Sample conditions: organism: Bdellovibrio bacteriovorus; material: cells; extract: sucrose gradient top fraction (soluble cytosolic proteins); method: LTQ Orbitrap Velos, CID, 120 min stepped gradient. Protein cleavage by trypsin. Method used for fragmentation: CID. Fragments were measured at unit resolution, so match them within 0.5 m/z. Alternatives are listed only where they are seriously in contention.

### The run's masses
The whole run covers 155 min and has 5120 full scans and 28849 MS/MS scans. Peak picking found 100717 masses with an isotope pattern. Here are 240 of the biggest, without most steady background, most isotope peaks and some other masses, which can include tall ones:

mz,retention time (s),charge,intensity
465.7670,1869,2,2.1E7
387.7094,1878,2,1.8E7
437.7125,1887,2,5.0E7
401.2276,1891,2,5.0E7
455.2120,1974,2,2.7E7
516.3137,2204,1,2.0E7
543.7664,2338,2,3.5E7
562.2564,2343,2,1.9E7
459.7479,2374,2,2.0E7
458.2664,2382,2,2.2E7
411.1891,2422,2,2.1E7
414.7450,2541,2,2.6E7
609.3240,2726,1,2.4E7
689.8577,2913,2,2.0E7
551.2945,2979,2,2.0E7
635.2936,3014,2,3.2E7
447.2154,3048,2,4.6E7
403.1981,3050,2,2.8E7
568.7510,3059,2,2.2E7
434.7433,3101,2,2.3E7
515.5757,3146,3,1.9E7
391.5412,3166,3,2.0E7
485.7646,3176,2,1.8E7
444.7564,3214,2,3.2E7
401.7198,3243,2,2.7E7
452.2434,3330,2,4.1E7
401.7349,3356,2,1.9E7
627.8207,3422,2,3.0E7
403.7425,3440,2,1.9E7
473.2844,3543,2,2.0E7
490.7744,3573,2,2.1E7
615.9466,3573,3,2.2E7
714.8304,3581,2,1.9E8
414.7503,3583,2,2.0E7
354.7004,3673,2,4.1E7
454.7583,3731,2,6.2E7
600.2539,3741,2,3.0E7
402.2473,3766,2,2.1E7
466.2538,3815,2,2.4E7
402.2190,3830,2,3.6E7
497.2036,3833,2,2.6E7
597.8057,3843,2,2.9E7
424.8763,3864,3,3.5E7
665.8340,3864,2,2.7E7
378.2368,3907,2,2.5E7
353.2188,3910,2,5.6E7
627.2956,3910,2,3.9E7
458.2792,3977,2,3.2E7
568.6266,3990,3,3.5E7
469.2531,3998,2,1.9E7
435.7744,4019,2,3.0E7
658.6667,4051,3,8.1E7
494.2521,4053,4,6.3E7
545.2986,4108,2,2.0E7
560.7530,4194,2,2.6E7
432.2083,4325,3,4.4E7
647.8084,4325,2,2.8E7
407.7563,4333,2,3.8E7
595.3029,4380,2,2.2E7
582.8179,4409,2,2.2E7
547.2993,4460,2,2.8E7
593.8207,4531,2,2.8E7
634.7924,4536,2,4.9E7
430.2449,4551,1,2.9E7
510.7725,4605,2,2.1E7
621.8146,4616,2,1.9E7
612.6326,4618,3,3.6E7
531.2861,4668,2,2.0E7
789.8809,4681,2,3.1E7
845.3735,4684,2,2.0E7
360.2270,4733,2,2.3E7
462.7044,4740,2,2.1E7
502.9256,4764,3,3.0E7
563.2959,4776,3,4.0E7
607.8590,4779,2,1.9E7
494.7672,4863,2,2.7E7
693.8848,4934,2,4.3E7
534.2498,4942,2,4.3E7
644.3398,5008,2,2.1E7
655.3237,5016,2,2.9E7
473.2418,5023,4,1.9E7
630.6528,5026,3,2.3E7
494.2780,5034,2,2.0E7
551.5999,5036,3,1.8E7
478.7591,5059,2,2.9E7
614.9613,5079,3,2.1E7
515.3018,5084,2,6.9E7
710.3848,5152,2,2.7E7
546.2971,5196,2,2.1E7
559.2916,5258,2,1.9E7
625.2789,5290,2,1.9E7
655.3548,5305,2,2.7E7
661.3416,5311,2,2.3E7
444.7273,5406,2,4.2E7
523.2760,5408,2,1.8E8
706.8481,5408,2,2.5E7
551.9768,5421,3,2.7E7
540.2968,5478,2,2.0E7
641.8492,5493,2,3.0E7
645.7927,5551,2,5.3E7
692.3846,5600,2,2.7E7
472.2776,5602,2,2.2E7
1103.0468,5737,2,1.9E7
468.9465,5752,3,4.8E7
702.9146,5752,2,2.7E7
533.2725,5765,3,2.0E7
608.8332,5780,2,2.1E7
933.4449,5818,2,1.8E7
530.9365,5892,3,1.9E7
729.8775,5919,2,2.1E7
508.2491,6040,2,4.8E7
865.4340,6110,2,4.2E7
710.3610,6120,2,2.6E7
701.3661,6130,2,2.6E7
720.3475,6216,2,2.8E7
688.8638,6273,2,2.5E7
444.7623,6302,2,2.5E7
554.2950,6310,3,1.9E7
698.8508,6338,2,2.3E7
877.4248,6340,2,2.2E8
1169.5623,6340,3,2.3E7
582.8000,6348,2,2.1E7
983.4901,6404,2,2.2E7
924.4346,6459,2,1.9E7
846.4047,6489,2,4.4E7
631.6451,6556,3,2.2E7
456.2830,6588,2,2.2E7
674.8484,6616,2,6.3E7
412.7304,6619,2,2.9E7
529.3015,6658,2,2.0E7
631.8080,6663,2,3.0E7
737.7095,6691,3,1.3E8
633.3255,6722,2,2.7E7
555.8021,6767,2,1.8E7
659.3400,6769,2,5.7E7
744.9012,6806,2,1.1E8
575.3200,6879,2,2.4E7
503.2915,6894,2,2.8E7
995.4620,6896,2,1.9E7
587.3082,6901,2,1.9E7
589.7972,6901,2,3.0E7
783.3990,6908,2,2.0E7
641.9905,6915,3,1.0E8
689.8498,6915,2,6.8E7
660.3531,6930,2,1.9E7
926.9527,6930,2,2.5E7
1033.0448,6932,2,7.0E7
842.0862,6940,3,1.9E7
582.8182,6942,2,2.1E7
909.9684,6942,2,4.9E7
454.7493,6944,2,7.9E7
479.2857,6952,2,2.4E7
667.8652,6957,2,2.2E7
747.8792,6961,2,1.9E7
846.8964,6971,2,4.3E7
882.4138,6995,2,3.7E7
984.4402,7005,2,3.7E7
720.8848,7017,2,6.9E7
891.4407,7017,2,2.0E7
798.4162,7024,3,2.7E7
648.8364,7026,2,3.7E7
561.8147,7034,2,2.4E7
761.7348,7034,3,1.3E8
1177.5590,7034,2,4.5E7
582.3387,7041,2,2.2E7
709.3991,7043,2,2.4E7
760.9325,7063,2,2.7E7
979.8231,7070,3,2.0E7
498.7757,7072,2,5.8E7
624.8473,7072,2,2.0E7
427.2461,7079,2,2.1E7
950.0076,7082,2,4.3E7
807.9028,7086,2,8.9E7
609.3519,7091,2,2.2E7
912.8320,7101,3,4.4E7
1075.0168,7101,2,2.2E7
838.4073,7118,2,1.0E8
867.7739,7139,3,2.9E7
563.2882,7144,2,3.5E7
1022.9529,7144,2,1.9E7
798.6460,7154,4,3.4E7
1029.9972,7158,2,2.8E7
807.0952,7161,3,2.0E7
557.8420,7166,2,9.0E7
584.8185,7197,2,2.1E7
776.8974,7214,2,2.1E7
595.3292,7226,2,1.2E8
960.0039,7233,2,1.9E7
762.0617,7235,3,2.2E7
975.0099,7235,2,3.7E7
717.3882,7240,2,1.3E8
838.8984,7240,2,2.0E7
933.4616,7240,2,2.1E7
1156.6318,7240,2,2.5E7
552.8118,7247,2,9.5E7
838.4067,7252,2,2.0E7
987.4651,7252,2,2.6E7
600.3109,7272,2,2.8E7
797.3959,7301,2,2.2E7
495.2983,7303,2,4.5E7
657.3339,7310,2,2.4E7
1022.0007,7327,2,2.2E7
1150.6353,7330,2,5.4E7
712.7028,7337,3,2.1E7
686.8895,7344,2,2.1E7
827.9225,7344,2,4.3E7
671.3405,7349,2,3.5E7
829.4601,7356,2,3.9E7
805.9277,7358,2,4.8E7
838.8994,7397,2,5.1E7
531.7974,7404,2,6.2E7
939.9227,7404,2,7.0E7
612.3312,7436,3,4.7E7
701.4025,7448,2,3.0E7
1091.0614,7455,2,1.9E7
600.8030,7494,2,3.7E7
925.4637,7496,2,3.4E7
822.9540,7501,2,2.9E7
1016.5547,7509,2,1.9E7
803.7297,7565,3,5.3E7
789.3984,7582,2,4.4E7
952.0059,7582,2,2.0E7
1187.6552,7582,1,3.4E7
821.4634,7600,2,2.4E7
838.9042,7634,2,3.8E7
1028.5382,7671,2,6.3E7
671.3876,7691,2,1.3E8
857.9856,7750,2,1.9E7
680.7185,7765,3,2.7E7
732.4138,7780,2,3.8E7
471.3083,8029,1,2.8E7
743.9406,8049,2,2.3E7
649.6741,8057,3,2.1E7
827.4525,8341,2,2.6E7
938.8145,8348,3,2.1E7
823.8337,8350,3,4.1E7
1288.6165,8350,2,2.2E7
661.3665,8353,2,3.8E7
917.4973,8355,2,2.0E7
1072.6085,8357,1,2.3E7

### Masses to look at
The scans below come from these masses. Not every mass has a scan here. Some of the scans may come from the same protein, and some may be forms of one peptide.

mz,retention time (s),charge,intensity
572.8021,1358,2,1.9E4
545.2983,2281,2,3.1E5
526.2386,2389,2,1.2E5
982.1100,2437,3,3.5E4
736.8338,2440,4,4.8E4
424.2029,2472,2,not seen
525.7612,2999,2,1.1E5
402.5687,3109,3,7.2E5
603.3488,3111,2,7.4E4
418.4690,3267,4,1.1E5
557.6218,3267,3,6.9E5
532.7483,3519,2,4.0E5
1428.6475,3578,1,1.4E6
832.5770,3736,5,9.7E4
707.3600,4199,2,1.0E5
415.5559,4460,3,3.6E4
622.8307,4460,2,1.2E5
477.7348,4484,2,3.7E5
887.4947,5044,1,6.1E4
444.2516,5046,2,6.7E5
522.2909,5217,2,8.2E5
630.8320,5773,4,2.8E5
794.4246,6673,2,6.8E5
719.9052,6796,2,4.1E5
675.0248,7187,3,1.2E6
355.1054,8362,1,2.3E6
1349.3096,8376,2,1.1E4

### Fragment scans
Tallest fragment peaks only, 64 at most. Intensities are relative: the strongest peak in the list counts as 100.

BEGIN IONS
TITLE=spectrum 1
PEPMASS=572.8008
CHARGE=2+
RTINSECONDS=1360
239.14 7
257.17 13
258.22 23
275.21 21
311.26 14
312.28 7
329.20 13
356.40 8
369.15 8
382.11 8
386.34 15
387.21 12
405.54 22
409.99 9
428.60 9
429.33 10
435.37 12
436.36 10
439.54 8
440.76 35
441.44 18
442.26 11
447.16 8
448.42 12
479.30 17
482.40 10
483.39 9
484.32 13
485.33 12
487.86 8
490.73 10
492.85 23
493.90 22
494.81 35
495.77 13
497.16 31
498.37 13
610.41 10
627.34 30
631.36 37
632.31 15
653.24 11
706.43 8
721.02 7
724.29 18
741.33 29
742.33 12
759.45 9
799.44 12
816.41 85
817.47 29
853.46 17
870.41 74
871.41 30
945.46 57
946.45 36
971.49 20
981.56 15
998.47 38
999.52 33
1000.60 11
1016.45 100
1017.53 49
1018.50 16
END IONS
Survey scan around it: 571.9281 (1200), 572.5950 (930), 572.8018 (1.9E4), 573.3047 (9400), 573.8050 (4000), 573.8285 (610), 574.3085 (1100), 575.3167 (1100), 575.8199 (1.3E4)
Matched peaks: y2 = 275.21; y5 = 631.36; y6 = 759.45; y7 = 816.41; y8 = 945.46; y9 = 1016.45; b3 = 329.20; b4 = 386.34; b6 = 627.34; b7 = 741.33; b8 = 870.41; b9 = 998.47; y2-H2O = 257.17; b3-H2O = 311.26; b4-NH3 = 369.15; b6-NH3 = 610.41; b7-NH3 = 724.29; b8-NH3 = 853.46; y5 isotope = 632.31; y7 isotope = 817.47; b8 isotope = 871.41; y8 isotope = 946.45; y9 isotope = 1017.53
Shortlist: {"KAEGQLNEQK": "99%"}

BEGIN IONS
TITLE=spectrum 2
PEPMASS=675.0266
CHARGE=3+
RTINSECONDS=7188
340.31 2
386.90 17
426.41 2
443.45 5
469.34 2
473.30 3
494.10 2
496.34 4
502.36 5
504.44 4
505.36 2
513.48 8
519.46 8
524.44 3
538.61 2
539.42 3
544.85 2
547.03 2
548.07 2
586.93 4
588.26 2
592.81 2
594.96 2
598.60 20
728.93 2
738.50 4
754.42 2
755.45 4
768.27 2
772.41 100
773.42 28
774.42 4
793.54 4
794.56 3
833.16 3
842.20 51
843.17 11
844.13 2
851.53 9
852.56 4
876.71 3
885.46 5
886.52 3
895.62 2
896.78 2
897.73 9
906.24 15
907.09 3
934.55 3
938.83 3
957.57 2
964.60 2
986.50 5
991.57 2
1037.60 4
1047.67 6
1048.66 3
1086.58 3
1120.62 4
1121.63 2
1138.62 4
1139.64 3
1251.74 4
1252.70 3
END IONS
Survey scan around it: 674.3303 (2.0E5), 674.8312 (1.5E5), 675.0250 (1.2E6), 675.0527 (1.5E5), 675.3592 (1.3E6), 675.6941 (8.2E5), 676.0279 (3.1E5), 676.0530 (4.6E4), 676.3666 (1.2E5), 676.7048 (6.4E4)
Matched peaks: y4 = 473.30; y5 = 588.26; y7 = 772.41; y7++ = 386.90; y8 = 885.46; y9 = 986.50; y10++ = 586.93; b4 = 496.34; b6 = 738.50; b7 = 851.53; b8 = 1037.60; b8++ = 519.46; b9 = 1138.62; b10 = 1251.74; y7-H2O = 754.42; b9-H2O = 1120.62; y7 isotope = 773.42; b7 isotope = 852.56; y8 isotope = 886.52; b9 isotope = 1139.64; b10 isotope = 1252.70
Shortlist: {"RIPELELWTLPSDNSPR": "99%"}

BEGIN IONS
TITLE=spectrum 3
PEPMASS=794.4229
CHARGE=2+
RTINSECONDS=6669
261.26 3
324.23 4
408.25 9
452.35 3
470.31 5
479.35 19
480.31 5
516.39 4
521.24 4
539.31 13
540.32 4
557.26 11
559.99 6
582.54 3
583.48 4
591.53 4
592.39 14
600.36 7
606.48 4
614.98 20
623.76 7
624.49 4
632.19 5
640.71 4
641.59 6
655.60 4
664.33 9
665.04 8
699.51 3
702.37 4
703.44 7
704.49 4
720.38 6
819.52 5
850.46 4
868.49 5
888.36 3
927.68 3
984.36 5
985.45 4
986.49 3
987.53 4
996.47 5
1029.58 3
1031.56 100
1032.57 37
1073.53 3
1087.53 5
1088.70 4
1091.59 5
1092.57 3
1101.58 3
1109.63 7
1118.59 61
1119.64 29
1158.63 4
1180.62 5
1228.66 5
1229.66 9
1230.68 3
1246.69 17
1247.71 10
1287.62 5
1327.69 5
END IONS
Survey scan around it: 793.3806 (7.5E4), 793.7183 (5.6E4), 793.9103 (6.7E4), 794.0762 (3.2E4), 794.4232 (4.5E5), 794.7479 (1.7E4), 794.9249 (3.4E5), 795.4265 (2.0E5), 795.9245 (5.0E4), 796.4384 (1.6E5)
Matched peaks: y2 = 261.26; y3 = 408.25; y4 = 479.35; y5 = 592.39; y6 = 720.38; y7 = 819.52; y9 = 1031.56; y9++ = 516.39; y10 = 1118.59; y10++ = 559.99; y11 = 1246.69; b4 = 470.31; b5 = 557.26; b8 = 868.49; b9 = 996.47; b10 = 1109.63; b11 = 1180.62; y6-H2O = 702.37; y6-NH3 = 703.44; y10-NH3 = 1101.58; y11-H2O = 1228.66; y11-NH3 = 1229.66; y11-H2O++ = 614.98; y12-H2O++ = 664.33; b3-H2O = 324.23; b4-H2O = 452.35; b5-H2O = 539.31; b8-H2O = 850.46; b10-H2O = 1091.59; y4 isotope = 480.31; y6-NH3 isotope = 704.49; y9 isotope = 1032.57; y10 isotope = 1119.64; y11-NH3 isotope = 1230.68; y11 isotope = 1247.71
Shortlist: {"ELVQSPDVQIAFNK": "99%"}

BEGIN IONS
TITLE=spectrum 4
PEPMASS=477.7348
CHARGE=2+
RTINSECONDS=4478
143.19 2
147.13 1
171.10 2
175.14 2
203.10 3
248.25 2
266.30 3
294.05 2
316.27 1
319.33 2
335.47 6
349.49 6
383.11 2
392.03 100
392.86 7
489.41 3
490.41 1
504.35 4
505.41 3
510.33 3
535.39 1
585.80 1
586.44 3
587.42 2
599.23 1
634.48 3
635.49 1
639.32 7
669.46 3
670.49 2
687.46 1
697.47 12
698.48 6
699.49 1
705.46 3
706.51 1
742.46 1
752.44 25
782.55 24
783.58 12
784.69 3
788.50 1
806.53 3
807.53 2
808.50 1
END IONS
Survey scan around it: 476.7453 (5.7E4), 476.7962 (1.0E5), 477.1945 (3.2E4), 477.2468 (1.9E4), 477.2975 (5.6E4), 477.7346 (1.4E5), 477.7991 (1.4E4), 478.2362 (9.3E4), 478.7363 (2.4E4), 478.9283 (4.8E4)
Matched peaks: y4 = 510.33; y5 = 639.32; y6 = 752.44; b2 = 203.10; a2 = 175.14; a5 = 504.35
Shortlist: {"AMLESFEK": "90%"}

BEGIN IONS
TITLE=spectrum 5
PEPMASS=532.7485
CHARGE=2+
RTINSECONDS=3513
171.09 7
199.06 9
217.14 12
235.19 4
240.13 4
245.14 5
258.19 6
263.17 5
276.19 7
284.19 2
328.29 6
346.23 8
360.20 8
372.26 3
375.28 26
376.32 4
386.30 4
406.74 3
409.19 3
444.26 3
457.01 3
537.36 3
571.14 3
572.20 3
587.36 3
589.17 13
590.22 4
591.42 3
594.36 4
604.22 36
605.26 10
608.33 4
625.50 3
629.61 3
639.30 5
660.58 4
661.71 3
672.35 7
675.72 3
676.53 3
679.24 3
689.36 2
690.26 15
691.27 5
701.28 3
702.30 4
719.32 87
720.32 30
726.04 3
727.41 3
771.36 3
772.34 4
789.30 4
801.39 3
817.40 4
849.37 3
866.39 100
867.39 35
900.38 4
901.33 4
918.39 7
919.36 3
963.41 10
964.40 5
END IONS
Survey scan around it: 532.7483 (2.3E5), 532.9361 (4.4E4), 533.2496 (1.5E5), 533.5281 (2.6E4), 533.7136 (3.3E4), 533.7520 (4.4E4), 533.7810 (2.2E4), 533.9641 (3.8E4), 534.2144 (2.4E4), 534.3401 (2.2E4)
Matched peaks: y2 = 276.19; y3 = 375.28; y5 = 604.22; y6 = 719.32; y6++ = 360.20; y7 = 866.39; y8 = 963.41; b2 = 199.06; b3 = 346.23; b6 = 690.26; b7 = 789.30; b8 = 918.39; y2-H2O = 258.19; y5-NH3 = 587.36; y6-H2O = 701.28; y6-NH3 = 702.30; y7-NH3 = 849.37; b6-H2O = 672.35; b7-H2O = 771.36; b7-NH3 = 772.34; b8-H2O = 900.38; a2 = 171.09; y3 isotope = 376.32; y5 isotope = 605.26; b6 isotope = 691.27; y6 isotope = 720.32; y7 isotope = 867.39; b8 isotope = 919.36; y8 isotope = 964.40
Shortlist: {"TPFDNDVEK": "99%"}

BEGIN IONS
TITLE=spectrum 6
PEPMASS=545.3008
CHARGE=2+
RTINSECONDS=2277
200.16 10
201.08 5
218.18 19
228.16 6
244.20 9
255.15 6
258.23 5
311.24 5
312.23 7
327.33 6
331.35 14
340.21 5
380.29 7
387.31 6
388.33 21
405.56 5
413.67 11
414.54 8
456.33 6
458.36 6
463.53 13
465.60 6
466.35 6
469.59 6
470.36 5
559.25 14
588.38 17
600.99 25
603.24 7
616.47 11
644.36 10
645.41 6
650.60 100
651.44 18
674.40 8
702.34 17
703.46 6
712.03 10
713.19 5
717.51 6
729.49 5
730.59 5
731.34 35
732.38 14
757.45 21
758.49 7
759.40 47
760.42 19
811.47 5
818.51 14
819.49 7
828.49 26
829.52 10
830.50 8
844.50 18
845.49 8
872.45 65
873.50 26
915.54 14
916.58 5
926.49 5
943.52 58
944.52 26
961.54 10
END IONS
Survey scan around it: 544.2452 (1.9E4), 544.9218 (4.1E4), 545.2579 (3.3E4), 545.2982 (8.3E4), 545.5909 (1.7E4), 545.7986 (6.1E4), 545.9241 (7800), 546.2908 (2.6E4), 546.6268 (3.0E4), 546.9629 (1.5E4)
Matched peaks: y2 = 218.18; y3 = 331.35; y4 = 388.33; y6 = 588.38; y7 = 717.51; y8 = 818.51; b5 = 603.24; b6 = 702.34; b7 = 759.40; b8 = 872.45; b9 = 943.52; y2-H2O = 200.16; b2-NH3 = 255.15; b9-NH3 = 926.49; a2 = 244.20; a6 = 674.40; a8 = 844.50; a9 = 915.54; b6 isotope = 703.46; b7 isotope = 760.42; y8 isotope = 819.49; b8 isotope = 873.50; b9 isotope = 944.52
Shortlist: {"DRTETVGLAK": "99%"}

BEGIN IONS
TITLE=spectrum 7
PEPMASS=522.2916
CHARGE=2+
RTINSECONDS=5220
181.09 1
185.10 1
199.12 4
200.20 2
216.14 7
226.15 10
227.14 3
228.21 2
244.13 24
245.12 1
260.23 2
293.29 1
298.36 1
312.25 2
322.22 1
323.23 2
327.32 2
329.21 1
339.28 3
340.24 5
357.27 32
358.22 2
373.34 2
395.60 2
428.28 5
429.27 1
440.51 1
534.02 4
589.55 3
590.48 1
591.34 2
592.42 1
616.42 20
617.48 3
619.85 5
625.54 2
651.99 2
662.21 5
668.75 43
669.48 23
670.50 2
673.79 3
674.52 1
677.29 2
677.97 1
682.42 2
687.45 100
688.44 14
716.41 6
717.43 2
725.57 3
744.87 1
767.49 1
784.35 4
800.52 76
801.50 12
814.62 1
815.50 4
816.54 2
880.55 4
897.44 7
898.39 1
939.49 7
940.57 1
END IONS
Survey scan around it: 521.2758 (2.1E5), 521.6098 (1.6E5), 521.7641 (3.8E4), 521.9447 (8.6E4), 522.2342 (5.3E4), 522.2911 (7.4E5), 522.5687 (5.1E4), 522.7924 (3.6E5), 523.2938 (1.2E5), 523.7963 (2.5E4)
Matched peaks: y2 = 260.23; y3 = 373.34; y5 = 616.42; y6 = 687.45; y7 = 800.52; b2 = 244.13; b3 = 357.27; b4 = 428.28; b7 = 784.35; b8 = 897.44; y6-H2O = 669.48; b2-H2O = 226.15; b3-H2O = 339.28; b3-NH3 = 340.24; b8-NH3 = 880.55; a2 = 216.14; b3 isotope = 358.22; b4 isotope = 429.27; y5 isotope = 617.48; y6 isotope = 688.44; y7 isotope = 801.50; b8 isotope = 898.39
Shortlist: {"NEIADQILK": "99%"}

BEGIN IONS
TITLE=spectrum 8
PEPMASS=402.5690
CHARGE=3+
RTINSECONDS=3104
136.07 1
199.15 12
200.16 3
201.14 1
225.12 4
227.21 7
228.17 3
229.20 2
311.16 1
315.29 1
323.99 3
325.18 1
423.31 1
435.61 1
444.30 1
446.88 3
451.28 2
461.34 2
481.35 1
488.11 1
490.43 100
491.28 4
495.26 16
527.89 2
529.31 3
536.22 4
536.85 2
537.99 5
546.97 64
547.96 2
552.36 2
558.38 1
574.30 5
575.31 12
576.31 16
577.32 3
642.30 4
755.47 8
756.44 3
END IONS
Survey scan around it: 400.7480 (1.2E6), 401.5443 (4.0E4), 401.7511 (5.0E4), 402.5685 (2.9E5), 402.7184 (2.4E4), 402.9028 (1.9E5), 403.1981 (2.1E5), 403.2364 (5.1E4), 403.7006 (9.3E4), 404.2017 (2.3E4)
Matched peaks: y5 = 529.31; y7 = 755.47; y9++ = 490.43; y10++ = 546.97; b2 = 227.21; b4 = 451.28; b9++ = 495.26; y10-H2O++ = 537.99; a2 = 199.15; y7 isotope = 756.44
Shortlist: {"ILSHPELTPAK": "99%"}

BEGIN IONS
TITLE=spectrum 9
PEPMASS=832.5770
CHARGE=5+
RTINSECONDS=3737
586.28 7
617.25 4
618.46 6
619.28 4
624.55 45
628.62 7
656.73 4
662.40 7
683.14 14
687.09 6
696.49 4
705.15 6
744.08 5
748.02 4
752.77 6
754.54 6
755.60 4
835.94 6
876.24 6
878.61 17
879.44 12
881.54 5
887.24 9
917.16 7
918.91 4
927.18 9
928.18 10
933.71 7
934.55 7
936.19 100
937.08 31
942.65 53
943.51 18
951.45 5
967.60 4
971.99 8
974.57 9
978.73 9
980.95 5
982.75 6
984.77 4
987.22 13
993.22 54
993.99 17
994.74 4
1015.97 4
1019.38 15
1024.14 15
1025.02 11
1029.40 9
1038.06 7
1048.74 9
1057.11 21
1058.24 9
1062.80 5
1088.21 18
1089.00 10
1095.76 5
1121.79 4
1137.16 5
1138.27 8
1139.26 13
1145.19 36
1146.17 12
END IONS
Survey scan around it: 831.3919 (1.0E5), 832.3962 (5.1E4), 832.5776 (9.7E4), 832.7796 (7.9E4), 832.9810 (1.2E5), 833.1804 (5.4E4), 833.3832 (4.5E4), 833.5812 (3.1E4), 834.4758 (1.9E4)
Matched peaks: y15++ = 936.19; y16++ = 993.22; y17++ = 1057.11; b16++ = 878.61; b17++ = 942.65; b18++ = 1024.14; b18+++ = 683.14; b19++ = 1088.21; b20++ = 1145.19; b26+++ = 1019.38
Shortlist: {"TIQSDSTHDRDANGQEQYQNPQQQREPMTEEQLEK": "90%"}

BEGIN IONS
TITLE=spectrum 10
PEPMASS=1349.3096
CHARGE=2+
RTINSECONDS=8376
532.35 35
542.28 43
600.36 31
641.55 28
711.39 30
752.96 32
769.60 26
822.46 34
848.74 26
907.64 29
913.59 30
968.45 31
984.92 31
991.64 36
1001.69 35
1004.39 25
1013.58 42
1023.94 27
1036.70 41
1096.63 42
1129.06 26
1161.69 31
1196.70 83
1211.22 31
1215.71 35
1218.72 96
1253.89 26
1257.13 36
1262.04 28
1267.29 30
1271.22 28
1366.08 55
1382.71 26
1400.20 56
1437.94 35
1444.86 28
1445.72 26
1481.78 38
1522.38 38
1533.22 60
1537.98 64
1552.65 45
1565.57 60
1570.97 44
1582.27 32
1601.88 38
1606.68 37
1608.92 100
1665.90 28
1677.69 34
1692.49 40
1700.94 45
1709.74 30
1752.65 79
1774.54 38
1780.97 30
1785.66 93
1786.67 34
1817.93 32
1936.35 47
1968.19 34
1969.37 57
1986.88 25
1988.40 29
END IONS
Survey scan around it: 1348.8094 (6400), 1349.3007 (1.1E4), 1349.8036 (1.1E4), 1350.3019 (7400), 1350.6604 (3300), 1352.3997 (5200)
Matched peaks: nothing assigned
Shortlist: no reliable match

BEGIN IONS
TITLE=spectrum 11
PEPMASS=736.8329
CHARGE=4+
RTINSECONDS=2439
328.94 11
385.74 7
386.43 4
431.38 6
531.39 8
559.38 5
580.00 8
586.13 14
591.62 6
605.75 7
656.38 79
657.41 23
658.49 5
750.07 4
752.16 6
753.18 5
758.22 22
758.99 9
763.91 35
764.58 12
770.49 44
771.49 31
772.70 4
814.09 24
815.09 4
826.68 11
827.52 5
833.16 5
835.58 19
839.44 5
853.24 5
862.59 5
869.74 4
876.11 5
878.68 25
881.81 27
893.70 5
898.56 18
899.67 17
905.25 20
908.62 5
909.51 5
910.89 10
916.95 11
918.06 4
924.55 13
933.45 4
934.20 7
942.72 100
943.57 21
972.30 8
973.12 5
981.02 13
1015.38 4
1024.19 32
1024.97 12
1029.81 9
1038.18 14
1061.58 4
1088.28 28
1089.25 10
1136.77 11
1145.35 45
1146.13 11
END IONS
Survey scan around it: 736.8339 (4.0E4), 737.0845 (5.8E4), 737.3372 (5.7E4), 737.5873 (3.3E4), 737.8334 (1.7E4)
Compared with scan 9, the neutral mass is about 1214.55 Da lighter. Recurring here: scan 9's b16++, b17++, b18++, b19++ and b20++. Shifted by that mass, divided by the ion's charge: that scan's y15++ to 328.94 (y5++ here), y16++ to 385.74 (y6++ here).
Matched peaks: y3 = 431.38; y4 = 559.38; y5 = 656.38; y5++ = 328.94; y6 = 770.49; y6++ = 385.74; y7 = 898.56; y8 = 1061.58; y8++ = 531.39; y17++ = 1038.18; y23+++ = 910.89; b14++ = 750.07; b15++ = 814.09; b16++ = 878.68; b16+++ = 586.13; b17++ = 942.72; b18++ = 1024.19; b19++ = 1088.28; b20++ = 1145.35; b20+++ = 763.91; b23+++ = 881.81; y5 isotope = 657.41
Shortlist: {"TIQSDSTHDRDANGQEQYQNPQQQR": "99%"}

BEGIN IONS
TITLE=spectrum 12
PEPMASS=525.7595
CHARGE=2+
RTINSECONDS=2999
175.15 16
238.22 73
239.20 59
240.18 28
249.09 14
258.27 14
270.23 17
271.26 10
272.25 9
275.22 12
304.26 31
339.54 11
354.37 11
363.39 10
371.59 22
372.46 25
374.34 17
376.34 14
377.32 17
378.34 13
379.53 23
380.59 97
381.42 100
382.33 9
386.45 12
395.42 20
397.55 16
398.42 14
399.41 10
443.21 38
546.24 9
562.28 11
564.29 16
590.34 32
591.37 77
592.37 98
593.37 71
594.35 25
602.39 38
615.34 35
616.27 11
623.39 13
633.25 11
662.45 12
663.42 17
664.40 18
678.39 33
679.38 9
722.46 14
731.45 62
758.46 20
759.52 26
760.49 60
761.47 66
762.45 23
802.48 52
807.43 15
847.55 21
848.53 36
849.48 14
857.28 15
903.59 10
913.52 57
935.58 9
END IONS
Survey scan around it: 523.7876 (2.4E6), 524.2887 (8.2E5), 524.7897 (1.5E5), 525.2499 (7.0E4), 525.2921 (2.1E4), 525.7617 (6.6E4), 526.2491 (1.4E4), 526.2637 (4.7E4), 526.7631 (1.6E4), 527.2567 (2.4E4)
Matched peaks: y2 = 275.22; y3 = 374.34; y5 = 602.39; y6 = 731.45; y7 = 802.48; y8 = 903.59; b2 = 249.09; b5 = 564.29; y2-NH3 = 258.27; b5-H2O = 546.24; b7-H2O = 758.46
Shortlist: {"M(ox)TAEDLVQK": "90%"}

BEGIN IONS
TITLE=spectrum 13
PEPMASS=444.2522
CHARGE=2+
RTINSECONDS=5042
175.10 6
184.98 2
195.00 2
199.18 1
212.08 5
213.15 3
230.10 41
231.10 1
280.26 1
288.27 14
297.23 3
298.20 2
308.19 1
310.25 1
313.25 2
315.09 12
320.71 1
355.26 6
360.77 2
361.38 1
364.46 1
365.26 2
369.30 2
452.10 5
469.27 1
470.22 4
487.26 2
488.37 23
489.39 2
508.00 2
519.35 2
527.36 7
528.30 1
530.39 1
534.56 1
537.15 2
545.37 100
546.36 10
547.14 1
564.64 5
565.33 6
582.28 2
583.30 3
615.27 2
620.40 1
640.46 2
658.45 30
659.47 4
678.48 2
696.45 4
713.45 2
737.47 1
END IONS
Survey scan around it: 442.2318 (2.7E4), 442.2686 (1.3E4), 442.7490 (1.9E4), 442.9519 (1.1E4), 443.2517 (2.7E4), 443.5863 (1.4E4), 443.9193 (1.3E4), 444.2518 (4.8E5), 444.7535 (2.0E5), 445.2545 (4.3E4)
Matched peaks: y1 = 175.10; y2 = 288.27; y4 = 488.37; y5 = 545.37; y6 = 658.45; b2 = 230.10; b5 = 487.26; y5-H2O = 527.36; y6-H2O = 640.46; b2-H2O = 212.08; b5-NH3 = 470.22; b6-NH3 = 583.30; b7-NH3 = 696.45; a3 = 315.09; y4 isotope = 489.39; y5 isotope = 546.36; y6 isotope = 659.47
Shortlist: {"DNLGSIIR": "95%"}

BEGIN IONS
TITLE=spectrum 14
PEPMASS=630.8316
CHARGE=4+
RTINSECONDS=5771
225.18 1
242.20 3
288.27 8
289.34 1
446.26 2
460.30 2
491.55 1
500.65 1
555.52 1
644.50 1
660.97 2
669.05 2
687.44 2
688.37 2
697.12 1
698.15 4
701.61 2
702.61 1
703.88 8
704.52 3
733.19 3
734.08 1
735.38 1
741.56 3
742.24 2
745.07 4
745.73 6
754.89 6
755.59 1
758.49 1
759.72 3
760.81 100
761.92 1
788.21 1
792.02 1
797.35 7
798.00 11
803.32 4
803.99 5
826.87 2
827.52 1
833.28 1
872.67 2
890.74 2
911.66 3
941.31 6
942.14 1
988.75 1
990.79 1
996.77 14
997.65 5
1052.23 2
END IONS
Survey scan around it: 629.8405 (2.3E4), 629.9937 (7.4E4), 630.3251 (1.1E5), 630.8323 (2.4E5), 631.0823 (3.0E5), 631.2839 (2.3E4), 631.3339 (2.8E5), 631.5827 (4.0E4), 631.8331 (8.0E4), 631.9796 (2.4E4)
Matched peaks: y2 = 288.27; y6 = 687.44; y13++ = 733.19; y16++ = 890.74; y17++ = 941.31; y19+++ = 703.88; y22+++ = 803.32; b2 = 242.20; b7 = 741.56; b14++ or y21+++ = 760.81
Shortlist: {"IQGIEVTDAEKPTHNSLNIGDIR": "99%"}

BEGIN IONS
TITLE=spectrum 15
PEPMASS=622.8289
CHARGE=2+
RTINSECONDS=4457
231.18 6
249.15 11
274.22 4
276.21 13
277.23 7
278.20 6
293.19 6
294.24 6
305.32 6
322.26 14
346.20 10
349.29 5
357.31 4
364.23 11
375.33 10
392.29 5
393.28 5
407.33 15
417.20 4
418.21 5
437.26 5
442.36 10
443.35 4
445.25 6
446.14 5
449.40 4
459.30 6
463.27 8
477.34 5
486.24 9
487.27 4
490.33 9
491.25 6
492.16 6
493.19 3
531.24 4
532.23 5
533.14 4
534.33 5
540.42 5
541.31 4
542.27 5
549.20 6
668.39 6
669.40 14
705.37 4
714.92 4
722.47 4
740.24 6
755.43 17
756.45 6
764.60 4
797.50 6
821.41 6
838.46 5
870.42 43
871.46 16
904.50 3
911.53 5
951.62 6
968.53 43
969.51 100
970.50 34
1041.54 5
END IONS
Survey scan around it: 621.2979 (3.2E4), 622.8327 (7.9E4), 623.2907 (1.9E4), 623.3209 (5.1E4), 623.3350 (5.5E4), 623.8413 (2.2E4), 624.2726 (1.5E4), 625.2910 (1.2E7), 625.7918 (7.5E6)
Matched peaks: y3 = 305.32; y4 = 418.21; y6 = 668.39; y7 = 755.43; y8 = 870.42; y9 = 969.51; b2 = 276.21; b3 = 375.33; b4 = 490.33; b9 = 1041.54; b3-H2O = 357.31; b6-H2O = 722.47; y7 isotope = 756.45; y8 isotope = 871.46; y9 isotope = 970.50
Shortlist: {"FKVDSYSITGK": "99%"}

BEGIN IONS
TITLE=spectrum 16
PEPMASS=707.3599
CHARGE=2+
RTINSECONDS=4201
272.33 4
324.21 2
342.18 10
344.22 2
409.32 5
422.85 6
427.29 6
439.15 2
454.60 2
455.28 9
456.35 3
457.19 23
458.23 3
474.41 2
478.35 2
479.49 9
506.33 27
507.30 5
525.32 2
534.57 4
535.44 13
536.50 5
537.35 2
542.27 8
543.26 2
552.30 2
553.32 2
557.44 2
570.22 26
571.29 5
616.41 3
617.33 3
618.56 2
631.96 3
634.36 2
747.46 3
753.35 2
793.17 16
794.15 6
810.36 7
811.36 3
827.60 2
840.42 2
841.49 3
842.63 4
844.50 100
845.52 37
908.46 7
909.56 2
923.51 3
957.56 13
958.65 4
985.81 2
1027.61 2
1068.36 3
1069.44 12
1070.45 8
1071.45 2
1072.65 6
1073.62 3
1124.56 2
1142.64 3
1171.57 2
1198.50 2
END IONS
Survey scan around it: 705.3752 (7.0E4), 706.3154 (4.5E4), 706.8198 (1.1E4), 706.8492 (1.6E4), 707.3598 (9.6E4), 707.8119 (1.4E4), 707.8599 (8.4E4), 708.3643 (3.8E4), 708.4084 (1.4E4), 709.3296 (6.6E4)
Matched peaks: y2 = 272.33; y3 = 409.32; y4 = 506.33; y5 = 634.36; y6 = 747.46; y7 = 844.50; y7++ = 422.85; y8 = 957.56; y8++ = 479.49; y9 = 1072.65; b3 = 342.18; b4 = 457.19; b5 = 570.22; b8 = 908.46; b10 = 1142.64; y5-H2O = 616.41; y5-NH3 = 617.33; b3-H2O = 324.21; b4-H2O = 439.15; b5-H2O = 552.30; b10-H2O = 1124.56; a5 = 542.27; b4 isotope = 458.23; y4 isotope = 507.30; b5 isotope = 571.29; y7 isotope = 845.52; b8 isotope = 909.56; y8 isotope = 958.65; y9 isotope = 1073.62
Shortlist: {"DPEDIPLQPHPR": "99%"}

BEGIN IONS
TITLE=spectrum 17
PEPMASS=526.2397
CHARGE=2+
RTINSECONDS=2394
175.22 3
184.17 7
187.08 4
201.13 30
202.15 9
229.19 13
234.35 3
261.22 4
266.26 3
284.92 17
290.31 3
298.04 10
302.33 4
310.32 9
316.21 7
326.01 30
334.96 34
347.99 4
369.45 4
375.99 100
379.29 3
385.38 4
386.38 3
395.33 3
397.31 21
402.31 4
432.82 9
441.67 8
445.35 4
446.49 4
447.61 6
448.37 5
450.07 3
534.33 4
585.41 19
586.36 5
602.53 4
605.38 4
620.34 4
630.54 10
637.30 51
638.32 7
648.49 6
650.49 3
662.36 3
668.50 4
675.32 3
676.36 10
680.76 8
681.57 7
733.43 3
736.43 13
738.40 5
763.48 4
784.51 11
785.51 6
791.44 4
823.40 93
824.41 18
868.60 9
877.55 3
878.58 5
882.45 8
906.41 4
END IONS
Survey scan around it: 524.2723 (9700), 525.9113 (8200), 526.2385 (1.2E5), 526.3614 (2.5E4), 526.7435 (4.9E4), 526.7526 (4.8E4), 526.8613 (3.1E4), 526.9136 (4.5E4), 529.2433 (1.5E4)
Matched peaks: y2 = 261.22; y5 = 637.30; y6 = 736.43; y7 = 823.40; b2 = 229.19; b3 = 316.21; b6 = 676.36; b7 = 791.44; y5-NH3 = 620.34; y5-H2O++ = 310.32; b3-H2O = 298.04; b4-H2O = 397.31; a2 = 201.13; y5 isotope = 638.32; y7 isotope = 824.41
Shortlist: {"DISVNM(ox)DNK": "98%"}

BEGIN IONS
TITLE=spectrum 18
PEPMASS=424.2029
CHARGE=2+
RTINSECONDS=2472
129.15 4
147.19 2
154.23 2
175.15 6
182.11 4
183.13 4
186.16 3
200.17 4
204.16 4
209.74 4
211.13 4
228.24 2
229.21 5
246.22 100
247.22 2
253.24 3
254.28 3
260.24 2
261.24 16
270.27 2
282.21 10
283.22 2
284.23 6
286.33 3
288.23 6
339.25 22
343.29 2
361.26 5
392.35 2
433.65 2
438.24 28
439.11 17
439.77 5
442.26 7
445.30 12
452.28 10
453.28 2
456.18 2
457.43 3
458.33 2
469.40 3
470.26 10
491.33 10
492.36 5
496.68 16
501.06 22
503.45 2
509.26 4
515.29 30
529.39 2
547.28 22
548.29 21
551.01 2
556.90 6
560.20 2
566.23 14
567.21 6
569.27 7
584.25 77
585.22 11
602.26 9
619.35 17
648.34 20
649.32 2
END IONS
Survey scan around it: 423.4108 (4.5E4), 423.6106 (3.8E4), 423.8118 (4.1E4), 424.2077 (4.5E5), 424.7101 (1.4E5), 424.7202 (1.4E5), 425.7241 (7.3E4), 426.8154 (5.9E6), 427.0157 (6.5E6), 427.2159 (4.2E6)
Matched peaks: y1 = 175.15; y2 = 246.22; y3 = 361.26; y4 = 547.28; y5 = 648.34; b2 = 200.17; b5 = 602.26; b2-H2O = 182.11; b2-NH3 = 183.13; b3-NH3 = 284.23; b4-NH3 = 470.26; b5-H2O = 584.25; y5 isotope = 649.32
Shortlist: {"QATWDAR": "90%"}

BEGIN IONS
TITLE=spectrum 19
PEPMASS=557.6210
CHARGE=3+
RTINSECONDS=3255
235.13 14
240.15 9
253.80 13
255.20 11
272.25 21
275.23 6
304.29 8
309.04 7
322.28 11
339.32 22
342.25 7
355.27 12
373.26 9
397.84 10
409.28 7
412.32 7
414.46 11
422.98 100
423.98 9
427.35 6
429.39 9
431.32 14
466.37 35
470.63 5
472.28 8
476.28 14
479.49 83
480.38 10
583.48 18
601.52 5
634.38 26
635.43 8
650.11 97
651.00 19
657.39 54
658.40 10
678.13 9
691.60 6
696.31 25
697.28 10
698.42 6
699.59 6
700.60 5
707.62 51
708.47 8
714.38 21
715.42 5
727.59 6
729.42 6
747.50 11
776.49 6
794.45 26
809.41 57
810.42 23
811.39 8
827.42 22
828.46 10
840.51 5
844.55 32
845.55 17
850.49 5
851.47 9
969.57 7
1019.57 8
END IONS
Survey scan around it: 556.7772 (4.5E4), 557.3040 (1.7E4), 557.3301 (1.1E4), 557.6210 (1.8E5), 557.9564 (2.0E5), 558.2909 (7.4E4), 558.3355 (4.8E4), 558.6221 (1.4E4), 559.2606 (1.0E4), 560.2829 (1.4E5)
Against scan 16, this peptide measures about 257.14 Da heavier. The peaks in common include scan 16's y2, y3, y5, y6, y7, y7++ and y8++. Shifted by that mass: scan 16's b4 to 714.38 (b6 here), b5 to 827.42 (b7 here).
Matched peaks: y2 = 272.25; y3 = 409.28; y4++ = 253.80; y5 = 634.38; y6 = 747.50; y7 = 844.55; y7++ = 422.98; y8++ = 479.49; y10++ = 601.52; y11++ = 650.11; y12++ = 707.62; b3 = 373.26; b6 = 714.38; b7 = 827.42; b10++ = 583.48; y2-NH3 = 255.20; y6-H2O = 729.42; b2-H2O = 240.15; b3-H2O = 355.27; b6-H2O = 696.31; b7-H2O = 809.41; b9-H2O = 1019.57; b12-H2O++ = 691.60; y5 isotope = 635.43; b6 isotope = 715.42; b7-H2O isotope = 810.42; b7 isotope = 828.46; y7 isotope = 845.55
Shortlist: {"EKDPEDIPLQPHPR": "99%"}

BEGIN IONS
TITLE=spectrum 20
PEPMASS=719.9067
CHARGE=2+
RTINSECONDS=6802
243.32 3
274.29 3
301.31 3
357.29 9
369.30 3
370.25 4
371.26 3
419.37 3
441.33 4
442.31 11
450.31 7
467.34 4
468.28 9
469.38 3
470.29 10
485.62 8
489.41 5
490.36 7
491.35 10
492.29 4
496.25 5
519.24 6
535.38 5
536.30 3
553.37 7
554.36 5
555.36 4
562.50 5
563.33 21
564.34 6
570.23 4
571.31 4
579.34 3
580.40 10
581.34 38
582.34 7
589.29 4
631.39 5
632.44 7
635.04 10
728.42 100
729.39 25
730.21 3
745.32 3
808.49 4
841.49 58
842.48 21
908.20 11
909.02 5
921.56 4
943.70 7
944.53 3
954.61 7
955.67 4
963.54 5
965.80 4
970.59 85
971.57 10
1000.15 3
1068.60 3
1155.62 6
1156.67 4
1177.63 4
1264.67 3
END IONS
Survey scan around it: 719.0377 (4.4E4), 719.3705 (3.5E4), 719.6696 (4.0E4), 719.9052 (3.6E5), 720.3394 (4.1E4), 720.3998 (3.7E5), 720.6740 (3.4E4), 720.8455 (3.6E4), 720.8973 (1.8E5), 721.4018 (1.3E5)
Matched peaks: y2 = 274.29; y5 = 631.39; y6 = 728.42; y7 = 841.49; y8 = 954.61; y9 = 1068.60; y10 = 1155.62; y11++ = 635.04; b8 = 808.49; b12 = 1264.67; b5-H2O = 467.34; b5-NH3 = 468.28; b6-H2O = 580.40; b6-NH3 = 581.34; b5-NH3 isotope = 469.38; b6-NH3 isotope = 582.34; y6 isotope = 729.39; y7 isotope = 842.48; y8 isotope = 955.67; y10 isotope = 1156.67
Shortlist: {"GLISNILPNNEVR": "70%", "GLISNIIPNNEVR": "30%"}
The I/L forms fit the peaks equally well.

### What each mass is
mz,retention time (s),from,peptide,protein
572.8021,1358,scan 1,KAEGQLNEQK,TIGR03545 family protein (Q6MJ40)
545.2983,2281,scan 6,DRTETVGLAK,yusX
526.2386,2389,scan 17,DISVNM(ox)DNK,TIGR03545 family protein (Q6MJ40)
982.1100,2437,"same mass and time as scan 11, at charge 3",TIQSDSTHDRDANGQEQYQNPQQQR,Uncharacterized protein (Q6MQ72)
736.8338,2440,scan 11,TIQSDSTHDRDANGQEQYQNPQQQR,Uncharacterized protein (Q6MQ72)
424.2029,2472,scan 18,QATWDAR,TIGR03545 family protein (Q6MJ40)
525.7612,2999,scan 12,M(ox)TAEDLVQK,yusX
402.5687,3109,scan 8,ILSHPELTPAK,yusX
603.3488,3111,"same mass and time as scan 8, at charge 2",ILSHPELTPAK,yusX
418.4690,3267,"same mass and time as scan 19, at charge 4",EKDPEDIPLQPHPR,TIGR03545 family protein (Q6MJ40)
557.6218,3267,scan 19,EKDPEDIPLQPHPR,TIGR03545 family protein (Q6MJ40)
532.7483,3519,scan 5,TPFDNDVEK,yusX
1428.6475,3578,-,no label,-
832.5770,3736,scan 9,TIQSDSTHDRDANGQEQYQNPQQQREPMTEEQLEK,Uncharacterized protein (Q6MQ72)
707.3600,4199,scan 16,DPEDIPLQPHPR,TIGR03545 family protein (Q6MJ40)
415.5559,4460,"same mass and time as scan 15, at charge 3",FKVDSYSITGK,TIGR03545 family protein (Q6MJ40)
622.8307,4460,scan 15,FKVDSYSITGK,TIGR03545 family protein (Q6MJ40)
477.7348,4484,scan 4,AMLESFEK,TIGR03545 family protein (Q6MJ40)
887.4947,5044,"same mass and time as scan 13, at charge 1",DNLGSIIR,Uncharacterized protein (Q6MQ72)
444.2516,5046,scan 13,DNLGSIIR,Uncharacterized protein (Q6MQ72)
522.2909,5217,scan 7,NEIADQILK,TIGR03545 family protein (Q6MJ40)
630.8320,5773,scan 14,IQGIEVTDAEKPTHNSLNIGDIR,TIGR03545 family protein (Q6MJ40)
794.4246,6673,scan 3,ELVQSPDVQIAFNK,TIGR03545 family protein (Q6MJ40)
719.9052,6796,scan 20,GLISNILPNNEVR (I or L uncertain),Uncharacterized protein (Q6MQ72)
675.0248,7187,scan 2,RIPELELWTLPSDNSPR,Uncharacterized protein (Q6MQ72)
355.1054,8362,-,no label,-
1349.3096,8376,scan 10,no label,-

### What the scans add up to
- Scans 1, 3, 4, 7, 14, 15, 16, 17, 18 and 19: 10 peptides of TIGR03545 family protein (Bd2946, Q6MJ40). These scans cover residues 77-99, 194-201, 207-213, 347-360, 450-474, 490-498, 510-518 and 603-612 of its 651 residues.
- Scans 2, 9, 11, 13 and 20: 5 peptides of Uncharacterized protein (Bd0609, Q6MQ72). These scans cover residues 8-20, 28-62 and 95-119 of its 127 residues.
- Scans 5, 6, 8 and 12: 4 peptides of YusX protein (yusX, Q6MHE7). These scans cover residues 54-62, 133-143, 195-204 and 568-576 of its 608 residues.